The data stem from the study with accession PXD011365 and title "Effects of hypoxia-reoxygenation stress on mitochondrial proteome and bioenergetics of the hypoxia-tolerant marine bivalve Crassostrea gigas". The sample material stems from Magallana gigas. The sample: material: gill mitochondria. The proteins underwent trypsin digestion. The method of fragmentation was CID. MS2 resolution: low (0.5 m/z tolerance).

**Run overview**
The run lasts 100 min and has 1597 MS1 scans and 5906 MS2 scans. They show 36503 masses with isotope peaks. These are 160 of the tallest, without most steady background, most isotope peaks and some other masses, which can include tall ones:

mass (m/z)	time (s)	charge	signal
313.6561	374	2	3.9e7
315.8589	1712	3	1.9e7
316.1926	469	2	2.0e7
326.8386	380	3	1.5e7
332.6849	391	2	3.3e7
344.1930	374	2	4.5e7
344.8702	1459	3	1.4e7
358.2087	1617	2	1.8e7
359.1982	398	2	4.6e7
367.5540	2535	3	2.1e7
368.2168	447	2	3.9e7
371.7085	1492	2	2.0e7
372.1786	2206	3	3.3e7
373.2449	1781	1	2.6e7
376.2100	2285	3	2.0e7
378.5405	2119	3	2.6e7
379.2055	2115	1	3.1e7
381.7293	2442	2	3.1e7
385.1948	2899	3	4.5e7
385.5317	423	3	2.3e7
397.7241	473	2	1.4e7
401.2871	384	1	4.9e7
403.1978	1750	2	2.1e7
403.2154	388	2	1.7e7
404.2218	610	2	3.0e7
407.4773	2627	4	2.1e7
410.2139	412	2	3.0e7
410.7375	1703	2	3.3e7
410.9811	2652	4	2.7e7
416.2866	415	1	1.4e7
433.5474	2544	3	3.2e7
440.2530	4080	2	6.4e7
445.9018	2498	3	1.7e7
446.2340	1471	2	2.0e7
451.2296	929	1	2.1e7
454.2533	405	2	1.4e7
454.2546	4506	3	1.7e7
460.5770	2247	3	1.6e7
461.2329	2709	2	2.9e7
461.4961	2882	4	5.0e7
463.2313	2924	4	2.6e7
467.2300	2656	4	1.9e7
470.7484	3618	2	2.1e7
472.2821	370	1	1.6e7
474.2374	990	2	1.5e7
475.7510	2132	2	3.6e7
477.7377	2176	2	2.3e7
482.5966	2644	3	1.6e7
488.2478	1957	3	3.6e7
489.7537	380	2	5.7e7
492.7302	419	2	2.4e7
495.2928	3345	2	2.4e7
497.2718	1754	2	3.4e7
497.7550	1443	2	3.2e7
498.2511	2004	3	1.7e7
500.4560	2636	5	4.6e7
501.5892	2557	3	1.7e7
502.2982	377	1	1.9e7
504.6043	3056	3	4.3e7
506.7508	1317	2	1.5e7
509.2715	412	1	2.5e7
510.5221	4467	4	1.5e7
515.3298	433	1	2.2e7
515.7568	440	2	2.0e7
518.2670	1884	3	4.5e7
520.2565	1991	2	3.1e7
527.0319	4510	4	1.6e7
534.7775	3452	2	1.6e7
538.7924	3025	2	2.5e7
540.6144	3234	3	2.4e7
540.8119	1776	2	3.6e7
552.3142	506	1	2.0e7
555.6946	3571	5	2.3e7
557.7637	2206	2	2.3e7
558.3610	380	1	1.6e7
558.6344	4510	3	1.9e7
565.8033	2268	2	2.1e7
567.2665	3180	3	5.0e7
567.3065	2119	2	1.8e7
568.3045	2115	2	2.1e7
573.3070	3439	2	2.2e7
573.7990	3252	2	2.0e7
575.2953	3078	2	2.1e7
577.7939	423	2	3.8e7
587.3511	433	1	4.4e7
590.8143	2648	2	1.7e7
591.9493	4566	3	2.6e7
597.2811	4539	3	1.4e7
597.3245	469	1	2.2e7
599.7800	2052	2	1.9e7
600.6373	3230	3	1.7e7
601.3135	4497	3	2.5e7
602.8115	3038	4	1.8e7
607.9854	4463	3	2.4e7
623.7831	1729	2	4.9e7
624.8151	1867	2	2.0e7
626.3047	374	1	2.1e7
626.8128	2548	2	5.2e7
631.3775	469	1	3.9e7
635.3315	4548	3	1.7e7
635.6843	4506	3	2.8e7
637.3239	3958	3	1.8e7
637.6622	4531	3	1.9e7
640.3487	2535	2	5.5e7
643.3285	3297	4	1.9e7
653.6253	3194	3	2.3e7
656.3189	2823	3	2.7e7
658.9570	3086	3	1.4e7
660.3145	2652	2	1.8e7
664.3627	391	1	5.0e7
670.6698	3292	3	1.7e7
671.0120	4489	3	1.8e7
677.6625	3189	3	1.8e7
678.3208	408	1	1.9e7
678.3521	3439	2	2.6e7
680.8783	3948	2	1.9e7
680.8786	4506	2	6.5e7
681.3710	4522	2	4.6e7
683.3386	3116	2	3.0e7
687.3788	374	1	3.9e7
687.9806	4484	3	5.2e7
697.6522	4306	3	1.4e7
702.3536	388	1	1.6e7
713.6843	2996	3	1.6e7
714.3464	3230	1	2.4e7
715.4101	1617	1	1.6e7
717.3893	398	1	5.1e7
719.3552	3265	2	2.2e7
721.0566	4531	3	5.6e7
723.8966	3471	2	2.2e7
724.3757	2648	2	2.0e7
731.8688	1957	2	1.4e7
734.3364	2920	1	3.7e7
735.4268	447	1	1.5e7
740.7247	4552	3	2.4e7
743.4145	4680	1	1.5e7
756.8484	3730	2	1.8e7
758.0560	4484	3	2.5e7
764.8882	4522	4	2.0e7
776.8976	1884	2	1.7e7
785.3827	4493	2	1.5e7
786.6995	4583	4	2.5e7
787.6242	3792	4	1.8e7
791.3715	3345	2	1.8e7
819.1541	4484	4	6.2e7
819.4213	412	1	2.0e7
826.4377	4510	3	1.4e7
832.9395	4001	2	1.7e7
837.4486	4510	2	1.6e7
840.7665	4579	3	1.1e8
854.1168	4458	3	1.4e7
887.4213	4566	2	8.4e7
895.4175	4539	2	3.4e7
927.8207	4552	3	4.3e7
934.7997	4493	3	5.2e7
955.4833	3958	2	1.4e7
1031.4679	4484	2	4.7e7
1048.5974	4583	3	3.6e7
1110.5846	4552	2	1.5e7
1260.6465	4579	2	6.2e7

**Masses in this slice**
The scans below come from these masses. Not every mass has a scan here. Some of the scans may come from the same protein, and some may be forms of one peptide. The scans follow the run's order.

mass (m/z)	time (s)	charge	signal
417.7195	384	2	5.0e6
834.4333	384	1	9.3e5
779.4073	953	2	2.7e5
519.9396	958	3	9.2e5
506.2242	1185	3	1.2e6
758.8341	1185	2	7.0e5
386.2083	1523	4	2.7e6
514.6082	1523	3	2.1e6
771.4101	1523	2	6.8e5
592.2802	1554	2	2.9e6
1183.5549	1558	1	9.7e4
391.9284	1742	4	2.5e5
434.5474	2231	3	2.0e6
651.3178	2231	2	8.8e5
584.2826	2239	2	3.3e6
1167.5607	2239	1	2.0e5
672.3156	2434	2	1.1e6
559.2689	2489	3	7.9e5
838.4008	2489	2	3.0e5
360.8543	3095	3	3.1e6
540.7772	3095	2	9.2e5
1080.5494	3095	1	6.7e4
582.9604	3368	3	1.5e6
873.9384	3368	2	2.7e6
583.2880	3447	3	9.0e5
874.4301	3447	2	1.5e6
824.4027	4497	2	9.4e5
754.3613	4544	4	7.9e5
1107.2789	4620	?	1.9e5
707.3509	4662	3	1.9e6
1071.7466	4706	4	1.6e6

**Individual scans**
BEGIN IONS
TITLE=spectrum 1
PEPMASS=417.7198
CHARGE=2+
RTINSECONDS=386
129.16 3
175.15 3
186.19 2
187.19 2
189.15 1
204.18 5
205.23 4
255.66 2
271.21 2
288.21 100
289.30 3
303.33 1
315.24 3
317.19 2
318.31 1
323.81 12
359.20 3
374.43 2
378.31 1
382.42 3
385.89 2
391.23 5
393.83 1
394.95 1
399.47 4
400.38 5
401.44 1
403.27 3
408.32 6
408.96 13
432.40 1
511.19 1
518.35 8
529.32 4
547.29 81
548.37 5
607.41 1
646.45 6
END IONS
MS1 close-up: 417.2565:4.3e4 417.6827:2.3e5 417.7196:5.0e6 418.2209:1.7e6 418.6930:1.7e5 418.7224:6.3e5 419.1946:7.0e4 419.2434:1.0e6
Assignment: STKDDLR
Match probability: 99%
Fragment matches:
- 175.15: y1
- 288.21: y2
- 323.81: y5^2
- 403.27: y3
- 408.96: p-H2O^2
- 518.35: y4
- 529.32: b5-H2O
- 547.29: b5
- 548.37: b5 13C
- 646.45: y5

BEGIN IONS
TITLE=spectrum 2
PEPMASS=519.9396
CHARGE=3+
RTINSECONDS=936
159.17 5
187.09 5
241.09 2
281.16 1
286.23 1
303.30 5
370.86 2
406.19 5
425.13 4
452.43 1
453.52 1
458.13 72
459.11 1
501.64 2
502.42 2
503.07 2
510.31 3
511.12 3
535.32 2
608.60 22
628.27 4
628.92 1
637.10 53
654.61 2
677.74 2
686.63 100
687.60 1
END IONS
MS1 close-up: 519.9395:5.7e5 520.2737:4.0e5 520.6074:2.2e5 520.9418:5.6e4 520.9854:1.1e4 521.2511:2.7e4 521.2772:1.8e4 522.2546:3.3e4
Assignment: SVVGPNVKPM(ox)DDKR
Match probability: 90%
Fragment matches:
- 159.17: a2
- 187.09: b2
- 303.30: y2
- 406.19: y10^3
- 425.13: y11^3
- 458.13: y12^3
- 608.60: y10^2
- 637.10: y11^2
- 686.63: y12^2

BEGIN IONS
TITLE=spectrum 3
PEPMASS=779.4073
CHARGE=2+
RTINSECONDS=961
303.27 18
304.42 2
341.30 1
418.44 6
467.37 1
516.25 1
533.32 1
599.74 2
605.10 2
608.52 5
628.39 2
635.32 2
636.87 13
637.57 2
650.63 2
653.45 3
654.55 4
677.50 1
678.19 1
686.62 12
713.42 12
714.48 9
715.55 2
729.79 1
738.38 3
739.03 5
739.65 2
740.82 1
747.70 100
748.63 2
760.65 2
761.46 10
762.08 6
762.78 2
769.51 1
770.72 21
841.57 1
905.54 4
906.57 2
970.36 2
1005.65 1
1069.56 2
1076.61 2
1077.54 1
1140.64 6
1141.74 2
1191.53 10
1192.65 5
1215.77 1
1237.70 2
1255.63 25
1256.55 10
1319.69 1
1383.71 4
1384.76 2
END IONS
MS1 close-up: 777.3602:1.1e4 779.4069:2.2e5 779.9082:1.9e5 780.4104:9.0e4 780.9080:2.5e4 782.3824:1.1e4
Same neutral mass as scan 2, in a different charge state and at about the same time. The peaks in common include scan 2's y2, y10^2, y11^2 and y12^2.
Assignment: SVVGPNVKPM(ox)DDKR
Match probability: 99%
Fragment matches:
- 303.27: y2
- 418.44: y3
- 533.32: y4
- 608.52: y10^2
- 635.32: b7-H2O
- 636.87: y11^2
- 653.45: b7
- 686.62: y12^2
- 770.72: p-H2O^2
- 905.54: y7
- 906.57: y7 13C
- 1140.64: b11
- 1141.74: b11 13C
- 1255.63: b12
- 1256.55: b12 13C
- 1383.71: b13
- 1384.76: b13 13C

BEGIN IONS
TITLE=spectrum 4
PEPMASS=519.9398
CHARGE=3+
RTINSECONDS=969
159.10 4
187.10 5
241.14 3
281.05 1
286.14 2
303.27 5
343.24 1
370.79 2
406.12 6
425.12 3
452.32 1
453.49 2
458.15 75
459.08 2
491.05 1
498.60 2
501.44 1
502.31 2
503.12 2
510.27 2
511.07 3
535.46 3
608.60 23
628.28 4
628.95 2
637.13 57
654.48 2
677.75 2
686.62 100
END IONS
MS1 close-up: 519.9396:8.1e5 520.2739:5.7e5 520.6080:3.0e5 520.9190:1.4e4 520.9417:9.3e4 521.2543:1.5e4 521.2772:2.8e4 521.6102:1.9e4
Same precursor as scan 2. Shared peaks include scan 2's b2, y2, y10^2, y10^3, y11^2, y11^3, y12^2 and y12^3.
Assignment: SVVGPNVKPM(ox)DDKR
Match probability: 90%
Fragment matches:
- 159.10: a2
- 187.10: b2
- 303.27: y2
- 406.12: y10^3
- 425.12: y11^3
- 458.15: y12^3
- 608.60: y10^2
- 637.13: y11^2
- 686.62: y12^2

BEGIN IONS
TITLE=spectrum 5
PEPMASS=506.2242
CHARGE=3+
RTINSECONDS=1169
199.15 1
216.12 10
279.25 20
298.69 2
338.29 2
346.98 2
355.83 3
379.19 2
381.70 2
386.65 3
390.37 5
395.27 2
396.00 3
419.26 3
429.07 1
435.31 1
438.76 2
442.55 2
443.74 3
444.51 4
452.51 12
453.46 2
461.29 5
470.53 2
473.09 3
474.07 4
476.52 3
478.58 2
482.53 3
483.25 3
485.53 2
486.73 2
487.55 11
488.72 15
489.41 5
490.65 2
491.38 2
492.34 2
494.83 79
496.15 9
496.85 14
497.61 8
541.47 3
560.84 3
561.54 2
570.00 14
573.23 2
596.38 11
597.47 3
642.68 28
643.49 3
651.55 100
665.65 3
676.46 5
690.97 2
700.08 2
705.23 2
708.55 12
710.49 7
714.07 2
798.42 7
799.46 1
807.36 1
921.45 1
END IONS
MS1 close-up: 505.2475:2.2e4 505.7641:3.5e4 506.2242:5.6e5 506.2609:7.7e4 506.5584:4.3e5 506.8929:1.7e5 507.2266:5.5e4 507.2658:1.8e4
Assignment: TNYGHAYNSGNYR
Match probability: 99%
Fragment matches:
- 216.12: b2
- 419.26: b4-NH3
- 452.51: y3 or b8-H2O^2
- 461.29: b8^2
- 541.47: y9^2
- 570.00: y10^2
- 596.38: y5
- 597.47: y5 13C
- 642.68: y11-H2O^2
- 651.55: y11^2
- 708.55: y12^2
- 710.49: y6

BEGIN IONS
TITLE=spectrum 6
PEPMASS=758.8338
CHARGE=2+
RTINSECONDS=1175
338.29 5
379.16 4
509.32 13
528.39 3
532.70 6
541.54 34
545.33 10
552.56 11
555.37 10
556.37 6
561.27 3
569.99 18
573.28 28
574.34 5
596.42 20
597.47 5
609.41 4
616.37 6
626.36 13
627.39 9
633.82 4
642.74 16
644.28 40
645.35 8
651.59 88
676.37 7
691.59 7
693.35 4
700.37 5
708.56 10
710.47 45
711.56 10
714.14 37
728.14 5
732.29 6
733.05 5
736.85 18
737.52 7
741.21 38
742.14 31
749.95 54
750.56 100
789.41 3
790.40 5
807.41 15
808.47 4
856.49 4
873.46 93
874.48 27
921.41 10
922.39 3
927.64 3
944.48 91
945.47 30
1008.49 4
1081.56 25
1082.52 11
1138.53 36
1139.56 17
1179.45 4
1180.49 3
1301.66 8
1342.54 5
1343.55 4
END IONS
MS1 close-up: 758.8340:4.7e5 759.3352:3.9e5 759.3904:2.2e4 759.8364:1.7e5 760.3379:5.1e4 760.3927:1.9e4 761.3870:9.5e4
Same neutral mass as scan 5, at another charge and at about the same time. Recurring here: that scan's y5, y6, y9^2, y10^2, y11^2 and y12^2.
Assignment: TNYGHAYNSGNYR
Match probability: 99%
Fragment matches:
- 338.29: y2
- 379.16: b3
- 509.32: y4
- 541.54: y9^2
- 545.33: a5
- 555.37: b5-H2O
- 569.99: y10^2
- 573.28: b5
- 574.34: b5 13C
- 596.42: y5
- 597.47: y5 13C
- 616.37: a6
- 626.36: b6-H2O
- 644.28: b6
- 645.35: b6 13C
- 651.59: y11^2
- 693.35: y6-NH3
- 708.56: y12^2
- 710.47: y6
- 711.56: y6 13C
- 749.95: p-H2O^2
- 789.41: b7-H2O
- 790.40: b7-NH3
- 807.41: b7
- 808.47: b7 13C
- 856.49: y7-NH3
- 873.46: y7
- 874.48: y7 13C
- 921.41: b8
- 922.39: b8 13C
- 944.48: y8
- 945.47: y8 13C
- 1008.49: b9
- 1081.56: y9
- 1082.52: y9 13C
- 1138.53: y10
- 1139.56: y10 13C
- 1179.45: b11
- 1180.49: b11 13C
- 1301.66: y11
- 1342.54: b12
- 1343.55: b12 13C

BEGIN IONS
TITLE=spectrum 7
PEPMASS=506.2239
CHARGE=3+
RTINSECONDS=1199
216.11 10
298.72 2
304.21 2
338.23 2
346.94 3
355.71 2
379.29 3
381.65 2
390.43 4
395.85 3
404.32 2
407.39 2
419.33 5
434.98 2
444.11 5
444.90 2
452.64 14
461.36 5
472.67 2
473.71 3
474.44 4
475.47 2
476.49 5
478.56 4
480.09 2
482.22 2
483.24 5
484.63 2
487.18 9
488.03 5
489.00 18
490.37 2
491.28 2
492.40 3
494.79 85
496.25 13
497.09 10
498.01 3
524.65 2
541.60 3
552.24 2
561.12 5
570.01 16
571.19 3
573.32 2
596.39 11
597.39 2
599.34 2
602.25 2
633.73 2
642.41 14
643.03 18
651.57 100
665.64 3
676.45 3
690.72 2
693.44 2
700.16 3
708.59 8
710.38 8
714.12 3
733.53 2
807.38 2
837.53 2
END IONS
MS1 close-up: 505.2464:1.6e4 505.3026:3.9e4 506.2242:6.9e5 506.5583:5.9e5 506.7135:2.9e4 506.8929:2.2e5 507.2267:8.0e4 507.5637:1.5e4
Same precursor as scan 5 and at about the same time. Shared peaks include that scan's b2, b8^2, y5, y6, y10^2, y11^2 and y12^2.
Assignment: TNYGHAYNSGNYR
Match probability: 99%
Fragment matches:
- 216.11: b2
- 338.23: y2
- 379.29: b3
- 461.36: b8^2
- 570.01: y10^2
- 573.32: b5
- 596.39: y5
- 597.39: y5 13C
- 642.41: y11-H2O^2
- 651.57: y11^2
- 708.59: y12^2
- 710.38: y6
- 807.38: b7

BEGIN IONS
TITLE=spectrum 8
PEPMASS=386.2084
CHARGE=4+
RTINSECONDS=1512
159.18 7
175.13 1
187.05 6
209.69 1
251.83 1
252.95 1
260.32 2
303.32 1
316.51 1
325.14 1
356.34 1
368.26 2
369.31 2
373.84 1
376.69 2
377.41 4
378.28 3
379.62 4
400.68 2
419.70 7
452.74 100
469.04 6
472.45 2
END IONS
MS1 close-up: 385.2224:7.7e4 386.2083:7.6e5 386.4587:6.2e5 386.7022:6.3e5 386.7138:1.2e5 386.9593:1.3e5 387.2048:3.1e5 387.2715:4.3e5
Assignment: SVVGPNVKPMDDKR
Match probability: 98%
Fragment matches:
- 159.18: a2
- 187.05: b2
- 452.74: y12^3

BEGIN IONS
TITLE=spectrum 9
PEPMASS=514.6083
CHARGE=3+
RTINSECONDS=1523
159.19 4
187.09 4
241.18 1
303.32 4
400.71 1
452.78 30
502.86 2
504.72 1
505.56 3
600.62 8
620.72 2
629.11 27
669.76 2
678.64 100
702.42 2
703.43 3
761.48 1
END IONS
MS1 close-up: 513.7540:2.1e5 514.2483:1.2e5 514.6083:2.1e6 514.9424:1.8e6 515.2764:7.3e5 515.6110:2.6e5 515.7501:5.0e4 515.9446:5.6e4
Against scan 2, the neutral mass is about 15.99 Da lighter. Shared peaks include scan 2's b2 and y2. Moved by the same mass, divided by the ion's charge: scan 2's y10^2 to 600.62, y11^2 to 629.11, y12^2 to 678.64, y12^3 to 452.78.
Assignment: SVVGPNVKPMDDKR
Match probability: 90%
Fragment matches:
- 159.19: a2
- 187.09: b2
- 303.32: y2
- 452.78: y12^3
- 505.56: b10^2
- 600.62: y10^2
- 629.11: y11^2
- 678.64: y12^2
- 761.48: y6

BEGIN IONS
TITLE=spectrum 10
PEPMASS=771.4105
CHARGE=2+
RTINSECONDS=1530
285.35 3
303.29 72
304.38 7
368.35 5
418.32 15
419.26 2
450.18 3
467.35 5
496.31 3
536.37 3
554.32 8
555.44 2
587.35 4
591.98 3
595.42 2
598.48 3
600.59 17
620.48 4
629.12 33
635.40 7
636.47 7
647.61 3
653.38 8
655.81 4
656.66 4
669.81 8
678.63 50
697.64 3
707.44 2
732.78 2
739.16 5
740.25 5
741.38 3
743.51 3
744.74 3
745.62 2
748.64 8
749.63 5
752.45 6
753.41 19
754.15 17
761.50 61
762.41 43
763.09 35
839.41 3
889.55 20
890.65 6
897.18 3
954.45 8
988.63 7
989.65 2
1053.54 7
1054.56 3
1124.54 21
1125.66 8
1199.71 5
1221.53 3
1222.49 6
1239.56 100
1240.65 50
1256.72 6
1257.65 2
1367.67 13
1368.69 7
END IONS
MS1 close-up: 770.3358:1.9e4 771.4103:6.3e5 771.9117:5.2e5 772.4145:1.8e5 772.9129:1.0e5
The same neutral mass as scan 9, at another charge and at about the same time. The peaks in common include scan 9's y2, y6, y10^2, y11^2 and y12^2.
Assignment: SVVGPNVKPMDDKR
Match probability: 99%
Fragment matches:
- 285.35: y2-H2O
- 303.29: y2
- 418.32: y3
- 419.26: y3 13C
- 536.37: b6-H2O
- 554.32: b6
- 555.44: b6 13C
- 600.59: y10^2
- 629.12: y11^2
- 635.40: b7-H2O
- 636.47: b7-NH3
- 653.38: b7
- 678.63: y12^2
- 753.41: a8
- 761.50: y6
- 889.55: y7
- 890.65: y7 13C
- 988.63: y8
- 989.65: y8 13C
- 1124.54: b11
- 1125.66: b11 13C
- 1199.71: y10
- 1239.56: b12
- 1240.65: b12 13C
- 1256.72: y11
- 1257.65: y11 13C
- 1367.67: b13
- 1368.69: b13 13C

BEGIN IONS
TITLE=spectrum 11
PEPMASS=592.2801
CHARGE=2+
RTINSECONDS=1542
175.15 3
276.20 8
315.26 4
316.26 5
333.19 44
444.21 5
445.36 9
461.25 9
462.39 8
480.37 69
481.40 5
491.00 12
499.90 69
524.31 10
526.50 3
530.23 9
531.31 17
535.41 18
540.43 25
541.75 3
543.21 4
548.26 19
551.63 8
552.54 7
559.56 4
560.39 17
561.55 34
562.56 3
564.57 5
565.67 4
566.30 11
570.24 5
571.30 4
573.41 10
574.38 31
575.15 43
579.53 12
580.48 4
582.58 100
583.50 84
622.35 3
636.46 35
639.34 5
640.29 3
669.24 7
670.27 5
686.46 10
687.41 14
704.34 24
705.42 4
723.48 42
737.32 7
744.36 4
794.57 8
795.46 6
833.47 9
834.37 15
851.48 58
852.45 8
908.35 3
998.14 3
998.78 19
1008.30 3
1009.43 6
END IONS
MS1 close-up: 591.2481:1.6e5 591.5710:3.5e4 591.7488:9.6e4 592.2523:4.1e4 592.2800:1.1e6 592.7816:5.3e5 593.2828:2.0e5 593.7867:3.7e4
Assignment: NAM(ox)QSGVFGTR
Match probability: 99%
Fragment matches:
- 175.15: y1
- 276.20: y2
- 333.19: b3 or y3
- 444.21: b4-NH3
- 461.25: b4
- 480.37: y4
- 481.40: y4 13C
- 491.00: y9-H2O^2
- 499.90: y9^2
- 530.23: b5-H2O
- 531.31: b5-NH3
- 535.41: y10^2
- 548.26: b5
- 579.53: y5
- 580.48: y5 13C
- 636.46: y6
- 686.46: b7-H2O
- 687.41: b7-NH3
- 704.34: b7
- 723.48: y7
- 833.47: b8-H2O
- 851.48: y8
- 852.45: y8 13C
- 908.35: b9
- 1009.43: b10

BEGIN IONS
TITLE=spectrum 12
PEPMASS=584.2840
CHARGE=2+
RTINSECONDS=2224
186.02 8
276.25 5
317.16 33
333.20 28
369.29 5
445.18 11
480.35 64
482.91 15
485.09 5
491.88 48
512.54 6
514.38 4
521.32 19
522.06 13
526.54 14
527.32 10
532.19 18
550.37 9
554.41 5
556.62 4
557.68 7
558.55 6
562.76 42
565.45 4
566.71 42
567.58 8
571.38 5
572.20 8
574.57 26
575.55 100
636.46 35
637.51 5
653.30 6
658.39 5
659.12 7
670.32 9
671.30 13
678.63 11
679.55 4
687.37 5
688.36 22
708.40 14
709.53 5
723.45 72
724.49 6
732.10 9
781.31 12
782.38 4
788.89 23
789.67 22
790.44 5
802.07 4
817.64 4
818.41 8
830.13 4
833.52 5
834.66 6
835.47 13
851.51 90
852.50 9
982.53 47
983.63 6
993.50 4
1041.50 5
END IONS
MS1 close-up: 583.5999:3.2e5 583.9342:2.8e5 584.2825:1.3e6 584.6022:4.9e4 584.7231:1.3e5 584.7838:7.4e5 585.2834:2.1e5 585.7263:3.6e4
Against scan 11, the neutral mass is about 15.99 Da lighter. Recurring here: scan 11's y2, y4, y6, y7 and y8. Moved by the same mass, divided by the ion's charge: that scan's b4 to 445.18, b5 to 532.19, b7 to 688.36, b10 to 993.50, y9^2 to 491.88.
Assignment: NAMQSGVFGTR
Match probability: 99%
Fragment matches:
- 186.02: b2
- 276.25: y2
- 317.16: b3
- 333.20: y3
- 445.18: b4
- 480.35: y4
- 482.91: y9-H2O^2
- 491.88: y9^2
- 514.38: b5-H2O
- 532.19: b5
- 571.38: b6-H2O
- 572.20: b6-NH3
- 575.55: p-H2O^2
- 636.46: y6
- 637.51: y6 13C
- 670.32: b7-H2O
- 671.30: b7-NH3
- 688.36: b7
- 723.45: y7
- 724.49: y7 13C
- 818.41: b8-NH3
- 833.52: y8-H2O
- 835.47: b8
- 851.51: y8
- 852.50: y8 13C
- 982.53: y9
- 983.63: y9 13C
- 993.50: b10

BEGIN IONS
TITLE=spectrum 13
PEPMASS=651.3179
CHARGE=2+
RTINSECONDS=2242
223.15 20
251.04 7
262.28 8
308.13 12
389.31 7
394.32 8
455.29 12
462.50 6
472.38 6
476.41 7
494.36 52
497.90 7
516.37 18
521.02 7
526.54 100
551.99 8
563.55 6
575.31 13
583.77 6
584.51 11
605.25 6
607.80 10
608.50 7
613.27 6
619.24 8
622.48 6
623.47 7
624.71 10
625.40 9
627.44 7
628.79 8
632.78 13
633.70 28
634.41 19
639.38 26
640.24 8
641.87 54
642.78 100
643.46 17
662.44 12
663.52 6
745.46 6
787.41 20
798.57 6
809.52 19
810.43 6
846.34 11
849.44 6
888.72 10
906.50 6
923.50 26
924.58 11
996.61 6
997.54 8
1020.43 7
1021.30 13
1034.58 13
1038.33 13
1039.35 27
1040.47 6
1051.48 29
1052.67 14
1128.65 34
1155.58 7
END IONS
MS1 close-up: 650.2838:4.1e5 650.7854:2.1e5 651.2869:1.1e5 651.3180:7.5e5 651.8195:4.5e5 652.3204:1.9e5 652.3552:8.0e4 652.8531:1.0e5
Assignment: SYGANFSWNKK
Match probability: 99%
Fragment matches:
- 223.15: a2
- 251.04: b2
- 308.13: b3
- 389.31: y3
- 462.50: y7^2
- 497.90: y8^2
- 526.54: y9^2
- 575.31: y4
- 607.80: y10^2
- 640.24: b6
- 642.78: p-H2O^2
- 662.44: y5
- 663.52: y5 13C
- 809.52: y6
- 810.43: y6 13C
- 906.50: y7-NH3
- 923.50: y7
- 924.58: y7 13C
- 1034.58: y9-NH3
- 1051.48: y9
- 1052.67: y9 13C
- 1155.58: b10

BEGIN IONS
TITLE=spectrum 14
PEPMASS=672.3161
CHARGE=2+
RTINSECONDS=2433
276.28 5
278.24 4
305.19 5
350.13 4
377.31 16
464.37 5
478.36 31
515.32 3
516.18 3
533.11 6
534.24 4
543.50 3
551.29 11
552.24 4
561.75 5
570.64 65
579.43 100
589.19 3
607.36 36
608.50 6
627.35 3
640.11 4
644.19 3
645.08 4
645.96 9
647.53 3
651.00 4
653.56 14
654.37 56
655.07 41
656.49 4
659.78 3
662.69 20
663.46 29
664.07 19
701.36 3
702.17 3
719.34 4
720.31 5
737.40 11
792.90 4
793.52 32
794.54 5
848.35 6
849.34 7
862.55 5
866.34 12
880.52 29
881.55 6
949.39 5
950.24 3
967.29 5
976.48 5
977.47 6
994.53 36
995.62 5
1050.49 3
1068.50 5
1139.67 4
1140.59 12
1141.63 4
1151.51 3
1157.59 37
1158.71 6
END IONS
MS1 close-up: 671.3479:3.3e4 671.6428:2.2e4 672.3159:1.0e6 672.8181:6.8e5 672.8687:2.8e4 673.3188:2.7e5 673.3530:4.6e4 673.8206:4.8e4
Assignment: SVYNSWETTTR
Match probability: 99%
Fragment matches:
- 276.28: y2
- 377.31: y3
- 464.37: b4
- 478.36: y4
- 551.29: b5
- 552.24: b5 13C
- 579.43: y9^2
- 607.36: y5
- 608.50: y5 13C
- 663.46: p-H2O^2
- 719.34: b6-H2O
- 720.31: b6-NH3
- 737.40: b6
- 793.52: y6
- 794.54: y6 13C
- 848.35: b7-H2O
- 849.34: b7-NH3
- 862.55: y7-H2O
- 866.34: b7
- 880.52: y7
- 881.55: y7 13C
- 949.39: b8-H2O
- 950.24: b8-H2O 13C
- 976.48: y8-H2O
- 977.47: y8-NH3
- 994.53: y8
- 995.62: y8 13C
- 1050.49: b9-H2O
- 1068.50: b9
- 1139.67: y9-H2O
- 1140.59: y9-NH3
- 1151.51: b10-H2O
- 1157.59: y9
- 1158.71: y9 13C

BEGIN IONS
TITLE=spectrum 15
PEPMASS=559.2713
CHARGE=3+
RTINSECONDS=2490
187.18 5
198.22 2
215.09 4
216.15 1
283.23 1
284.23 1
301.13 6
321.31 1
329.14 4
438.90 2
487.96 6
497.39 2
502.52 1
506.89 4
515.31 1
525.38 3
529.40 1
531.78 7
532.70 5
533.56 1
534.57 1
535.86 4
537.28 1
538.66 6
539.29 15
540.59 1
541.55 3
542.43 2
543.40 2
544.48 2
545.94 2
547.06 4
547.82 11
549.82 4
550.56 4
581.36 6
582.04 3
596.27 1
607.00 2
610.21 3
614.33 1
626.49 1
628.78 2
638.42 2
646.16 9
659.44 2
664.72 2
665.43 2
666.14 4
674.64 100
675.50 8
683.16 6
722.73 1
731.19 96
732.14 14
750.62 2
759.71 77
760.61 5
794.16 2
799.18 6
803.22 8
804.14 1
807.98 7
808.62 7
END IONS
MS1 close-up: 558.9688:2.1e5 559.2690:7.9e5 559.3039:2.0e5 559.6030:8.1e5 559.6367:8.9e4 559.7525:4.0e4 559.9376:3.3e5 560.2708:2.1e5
Assignment: ASGLGEVWTHSTESSK
Match probability: 99%
Fragment matches:
- 329.14: b4
- 531.78: y9^2
- 581.36: y10^2
- 638.42: y6
- 646.16: y11^2
- 674.64: y12^2
- 731.19: y13^2
- 759.71: y14^2

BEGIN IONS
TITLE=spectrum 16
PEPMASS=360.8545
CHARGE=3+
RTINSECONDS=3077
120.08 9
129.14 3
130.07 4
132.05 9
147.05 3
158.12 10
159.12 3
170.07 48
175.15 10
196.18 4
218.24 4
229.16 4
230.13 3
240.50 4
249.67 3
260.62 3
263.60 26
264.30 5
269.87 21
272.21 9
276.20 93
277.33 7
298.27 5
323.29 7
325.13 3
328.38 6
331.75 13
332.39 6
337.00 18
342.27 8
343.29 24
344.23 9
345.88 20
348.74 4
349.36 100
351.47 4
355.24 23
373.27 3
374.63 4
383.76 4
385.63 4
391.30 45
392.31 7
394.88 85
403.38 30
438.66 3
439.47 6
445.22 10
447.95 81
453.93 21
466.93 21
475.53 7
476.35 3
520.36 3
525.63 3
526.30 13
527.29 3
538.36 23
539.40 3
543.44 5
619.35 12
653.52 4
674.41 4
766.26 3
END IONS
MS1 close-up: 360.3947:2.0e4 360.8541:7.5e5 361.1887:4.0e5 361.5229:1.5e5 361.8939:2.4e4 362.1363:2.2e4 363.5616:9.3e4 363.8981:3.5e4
Assignment: WKIDFDTR
Match probability: 99%
Fragment matches:
- 120.08: F immonium
- 158.12: b2^2 or y1-NH3
- 175.15: y1
- 269.87: y4^2
- 272.21: b4^2
- 276.20: y2
- 337.00: b5-H2O^2
- 345.88: b5^2
- 355.24: p-H2O^3
- 373.27: y3-H2O
- 383.76: y6^2
- 391.30: y3
- 392.31: y3 13C
- 403.38: b6^2
- 447.95: y7^2
- 453.93: b7^2
- 538.36: y4
- 539.40: y4 13C
- 543.44: b4

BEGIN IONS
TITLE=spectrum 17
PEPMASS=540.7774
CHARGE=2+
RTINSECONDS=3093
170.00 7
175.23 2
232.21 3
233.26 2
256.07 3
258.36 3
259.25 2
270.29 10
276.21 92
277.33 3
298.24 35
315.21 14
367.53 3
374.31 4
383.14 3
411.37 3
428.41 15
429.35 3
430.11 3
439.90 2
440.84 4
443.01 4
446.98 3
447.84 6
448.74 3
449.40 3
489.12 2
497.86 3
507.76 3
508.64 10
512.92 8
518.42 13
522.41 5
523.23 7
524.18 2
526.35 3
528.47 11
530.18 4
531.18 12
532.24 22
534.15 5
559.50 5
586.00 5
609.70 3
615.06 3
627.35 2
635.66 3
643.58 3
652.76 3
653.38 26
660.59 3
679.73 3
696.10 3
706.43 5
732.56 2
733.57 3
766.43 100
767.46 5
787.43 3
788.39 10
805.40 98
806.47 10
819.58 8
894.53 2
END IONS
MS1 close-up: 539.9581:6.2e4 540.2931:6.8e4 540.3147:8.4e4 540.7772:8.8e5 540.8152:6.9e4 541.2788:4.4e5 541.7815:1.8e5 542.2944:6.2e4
Assignment: WKIDFDTR
Match probability: 95%
Fragment matches:
- 175.23: y1
- 276.21: y2
- 298.24: b2-NH3
- 315.21: b2
- 374.31: y3-NH3
- 411.37: b3-NH3
- 428.41: b3
- 429.35: b3 13C
- 526.35: b4-NH3
- 653.38: y5
- 766.43: y6
- 767.46: y6 13C
- 787.43: b6-H2O
- 788.39: b6-NH3
- 805.40: b6
- 806.47: b6 13C
- 894.53: y7

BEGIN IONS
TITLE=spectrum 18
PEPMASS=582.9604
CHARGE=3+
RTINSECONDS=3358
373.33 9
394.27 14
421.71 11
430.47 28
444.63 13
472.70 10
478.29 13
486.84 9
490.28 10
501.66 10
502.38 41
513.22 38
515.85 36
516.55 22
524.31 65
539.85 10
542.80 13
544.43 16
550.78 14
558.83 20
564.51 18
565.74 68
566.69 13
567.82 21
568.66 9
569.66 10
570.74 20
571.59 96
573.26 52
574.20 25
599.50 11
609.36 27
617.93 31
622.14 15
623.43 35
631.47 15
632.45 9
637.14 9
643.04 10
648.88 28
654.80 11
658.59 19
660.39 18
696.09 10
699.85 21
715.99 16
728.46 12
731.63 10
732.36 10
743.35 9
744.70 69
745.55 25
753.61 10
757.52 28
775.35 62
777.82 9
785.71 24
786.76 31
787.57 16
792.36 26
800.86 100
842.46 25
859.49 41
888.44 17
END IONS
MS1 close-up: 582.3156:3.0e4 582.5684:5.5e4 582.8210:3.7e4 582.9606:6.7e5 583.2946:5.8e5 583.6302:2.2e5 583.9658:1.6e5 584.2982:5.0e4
Assignment: IQDGVFDINNEANGIK
Match probability: 99%
Fragment matches:
- 430.47: y8^2
- 486.84: y9^2
- 502.38: y5
- 513.22: b5
- 544.43: y10^2
- 558.83: b10^2
- 617.93: y11^2
- 623.43: b11^2
- 631.47: y6
- 660.39: b6
- 696.09: y13^2
- 715.99: b13^2
- 744.70: b14^2
- 753.61: y14^2
- 775.35: b7
- 800.86: b15^2
- 859.49: y8
- 888.44: b8

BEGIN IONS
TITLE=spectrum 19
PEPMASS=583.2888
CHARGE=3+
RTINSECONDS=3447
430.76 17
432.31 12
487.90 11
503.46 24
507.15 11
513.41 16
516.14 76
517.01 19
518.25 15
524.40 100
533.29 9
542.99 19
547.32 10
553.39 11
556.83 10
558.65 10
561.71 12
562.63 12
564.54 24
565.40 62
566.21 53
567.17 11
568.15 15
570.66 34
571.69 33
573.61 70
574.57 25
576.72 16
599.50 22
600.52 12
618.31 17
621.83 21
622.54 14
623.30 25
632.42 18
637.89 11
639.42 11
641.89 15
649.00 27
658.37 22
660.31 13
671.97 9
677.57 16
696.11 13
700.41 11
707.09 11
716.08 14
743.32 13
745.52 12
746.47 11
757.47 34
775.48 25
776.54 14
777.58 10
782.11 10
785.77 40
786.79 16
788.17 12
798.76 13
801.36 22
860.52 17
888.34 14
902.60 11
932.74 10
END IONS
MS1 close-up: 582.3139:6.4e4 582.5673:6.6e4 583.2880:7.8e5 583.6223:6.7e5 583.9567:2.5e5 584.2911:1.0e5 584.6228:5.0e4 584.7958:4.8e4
Against scan 18, the neutral mass is about 0.99 Da heavier. Shared peaks include that scan's b5, b6, b7 and y8^2.
Assignment: IQDGVFDINNEAN(deam)GIK
Match probability: 95%
Fragment matches:
- 430.76: y8^2
- 432.31: y4
- 503.46: y5
- 513.41: b5
- 632.42: y6
- 660.31: b6
- 757.47: b7-H2O
- 775.48: b7
- 776.54: b7 13C
- 860.52: y8

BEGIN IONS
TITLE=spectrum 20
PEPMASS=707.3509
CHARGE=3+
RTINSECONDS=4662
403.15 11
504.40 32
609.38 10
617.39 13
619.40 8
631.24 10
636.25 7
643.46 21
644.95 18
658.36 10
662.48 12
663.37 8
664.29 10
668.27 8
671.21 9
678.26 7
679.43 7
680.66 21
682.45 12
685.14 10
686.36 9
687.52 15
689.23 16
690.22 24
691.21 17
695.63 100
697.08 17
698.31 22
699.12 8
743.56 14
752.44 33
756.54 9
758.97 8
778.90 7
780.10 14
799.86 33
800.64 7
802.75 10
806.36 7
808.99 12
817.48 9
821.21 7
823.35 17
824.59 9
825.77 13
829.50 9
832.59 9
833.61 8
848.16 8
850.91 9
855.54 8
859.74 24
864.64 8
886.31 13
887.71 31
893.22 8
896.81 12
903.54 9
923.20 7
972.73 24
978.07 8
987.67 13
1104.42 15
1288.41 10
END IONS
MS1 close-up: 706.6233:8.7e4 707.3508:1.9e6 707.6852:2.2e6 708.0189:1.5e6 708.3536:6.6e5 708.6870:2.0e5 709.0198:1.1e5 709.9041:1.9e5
Assignment: GTGLEEAMEWLANTLTQQK
Match probability: 90%
Fragment matches:
- 403.15: y3
- 504.40: y4
- 609.38: b11^2
- 617.39: y5
- 644.95: b12^2
- 658.36: b7
- 743.56: b14-H2O^2
- 752.44: b14^2
- 799.86: b15-H2O^2
- 808.99: b15^2
- 832.59: y7
- 859.74: b16^2
- 887.71: y15-H2O^2
- 896.81: y15^2
- 903.54: y8
- 987.67: b18^2
- 1104.42: b10
- 1288.41: b12

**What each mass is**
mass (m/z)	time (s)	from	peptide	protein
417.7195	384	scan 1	STKDDLR	NADH dehydrogenase [ubiquinone] iron-sulfur protein 4, mitochondrial (A0A8W8HMD1)
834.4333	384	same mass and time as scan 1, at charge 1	STKDDLR	NADH dehydrogenase [ubiquinone] iron-sulfur protein 4, mitochondrial (A0A8W8HMD1)
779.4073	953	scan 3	SVVGPNVKPM(ox)DDKR	NADH dehydrogenase [ubiquinone] iron-sulfur protein 4, mitochondrial (A0A8W8HMD1)
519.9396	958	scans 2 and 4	SVVGPNVKPM(ox)DDKR	NADH dehydrogenase [ubiquinone] iron-sulfur protein 4, mitochondrial (A0A8W8HMD1)
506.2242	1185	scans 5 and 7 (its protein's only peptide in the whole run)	TNYGHAYNSGNYR	C1q domain-containing protein (A0A8W8JDE8) (rests on one peptide)
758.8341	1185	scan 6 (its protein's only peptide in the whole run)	TNYGHAYNSGNYR	C1q domain-containing protein (A0A8W8JDE8) (rests on one peptide)
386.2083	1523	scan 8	SVVGPNVKPMDDKR	NADH dehydrogenase [ubiquinone] iron-sulfur protein 4, mitochondrial (A0A8W8HMD1)
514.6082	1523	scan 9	SVVGPNVKPMDDKR	NADH dehydrogenase [ubiquinone] iron-sulfur protein 4, mitochondrial (A0A8W8HMD1)
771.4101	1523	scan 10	SVVGPNVKPMDDKR	NADH dehydrogenase [ubiquinone] iron-sulfur protein 4, mitochondrial (A0A8W8HMD1)
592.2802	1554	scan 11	NAM(ox)QSGVFGTR	NADH dehydrogenase [ubiquinone] iron-sulfur protein 4, mitochondrial (A0A8W8HMD1)
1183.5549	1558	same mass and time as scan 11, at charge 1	NAM(ox)QSGVFGTR	NADH dehydrogenase [ubiquinone] iron-sulfur protein 4, mitochondrial (A0A8W8HMD1)
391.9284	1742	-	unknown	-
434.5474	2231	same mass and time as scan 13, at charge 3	SYGANFSWNKK	NADH dehydrogenase [ubiquinone] iron-sulfur protein 4, mitochondrial (A0A8W8HMD1)
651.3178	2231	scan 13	SYGANFSWNKK	NADH dehydrogenase [ubiquinone] iron-sulfur protein 4, mitochondrial (A0A8W8HMD1)
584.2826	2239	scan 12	NAMQSGVFGTR	NADH dehydrogenase [ubiquinone] iron-sulfur protein 4, mitochondrial (A0A8W8HMD1)
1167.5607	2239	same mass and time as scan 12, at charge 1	NAMQSGVFGTR	NADH dehydrogenase [ubiquinone] iron-sulfur protein 4, mitochondrial (A0A8W8HMD1)
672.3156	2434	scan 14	SVYNSWETTTR	Uncharacterized protein (A0A8W8KTX3)
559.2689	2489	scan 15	ASGLGEVWTHSTESSK	Uncharacterized protein (A0A8W8KTX3)
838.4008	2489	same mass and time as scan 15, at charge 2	ASGLGEVWTHSTESSK	Uncharacterized protein (A0A8W8KTX3)
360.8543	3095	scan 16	WKIDFDTR	NADH dehydrogenase [ubiquinone] iron-sulfur protein 4, mitochondrial (A0A8W8HMD1)
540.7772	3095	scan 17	WKIDFDTR	NADH dehydrogenase [ubiquinone] iron-sulfur protein 4, mitochondrial (A0A8W8HMD1)
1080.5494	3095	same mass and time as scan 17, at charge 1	WKIDFDTR	NADH dehydrogenase [ubiquinone] iron-sulfur protein 4, mitochondrial (A0A8W8HMD1)
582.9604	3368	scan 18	IQDGVFDINNEANGIK	Ras-related protein Rab-2 (K1QBM3)
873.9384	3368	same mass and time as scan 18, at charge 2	IQDGVFDINNEANGIK	Ras-related protein Rab-2 (K1QBM3)
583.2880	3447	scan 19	IQDGVFDINNEAN(deam)GIK	Ras-related protein Rab-2 (K1QBM3)
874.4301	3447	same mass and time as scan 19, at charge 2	IQDGVFDINNEAN(deam)GIK	Ras-related protein Rab-2 (K1QBM3)
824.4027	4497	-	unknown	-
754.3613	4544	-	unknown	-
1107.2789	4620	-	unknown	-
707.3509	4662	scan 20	GTGLEEAMEWLANTLTQQK	ADP-ribosylation factor-like protein 1 (A0A8W8MW27)
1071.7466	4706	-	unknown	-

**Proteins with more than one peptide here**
- Scans 1, 2, 3, 4, 8, 9, 10, 11, 12, 13, 16 and 17: 5 peptides of NADH dehydrogenase [ubiquinone] iron-sulfur protein 4, mitochondrial (A0A8W8HMD1, Magallana gigas). These scans cover residues 30-50, 84-94, 96-103 and 158-168 of its 174 residues.
- Scans 14 and 15: 2 peptides of Uncharacterized protein (A0A8W8KTX3, Magallana gigas). These scans cover residues 16-31 and 124-134 of its 152 residues.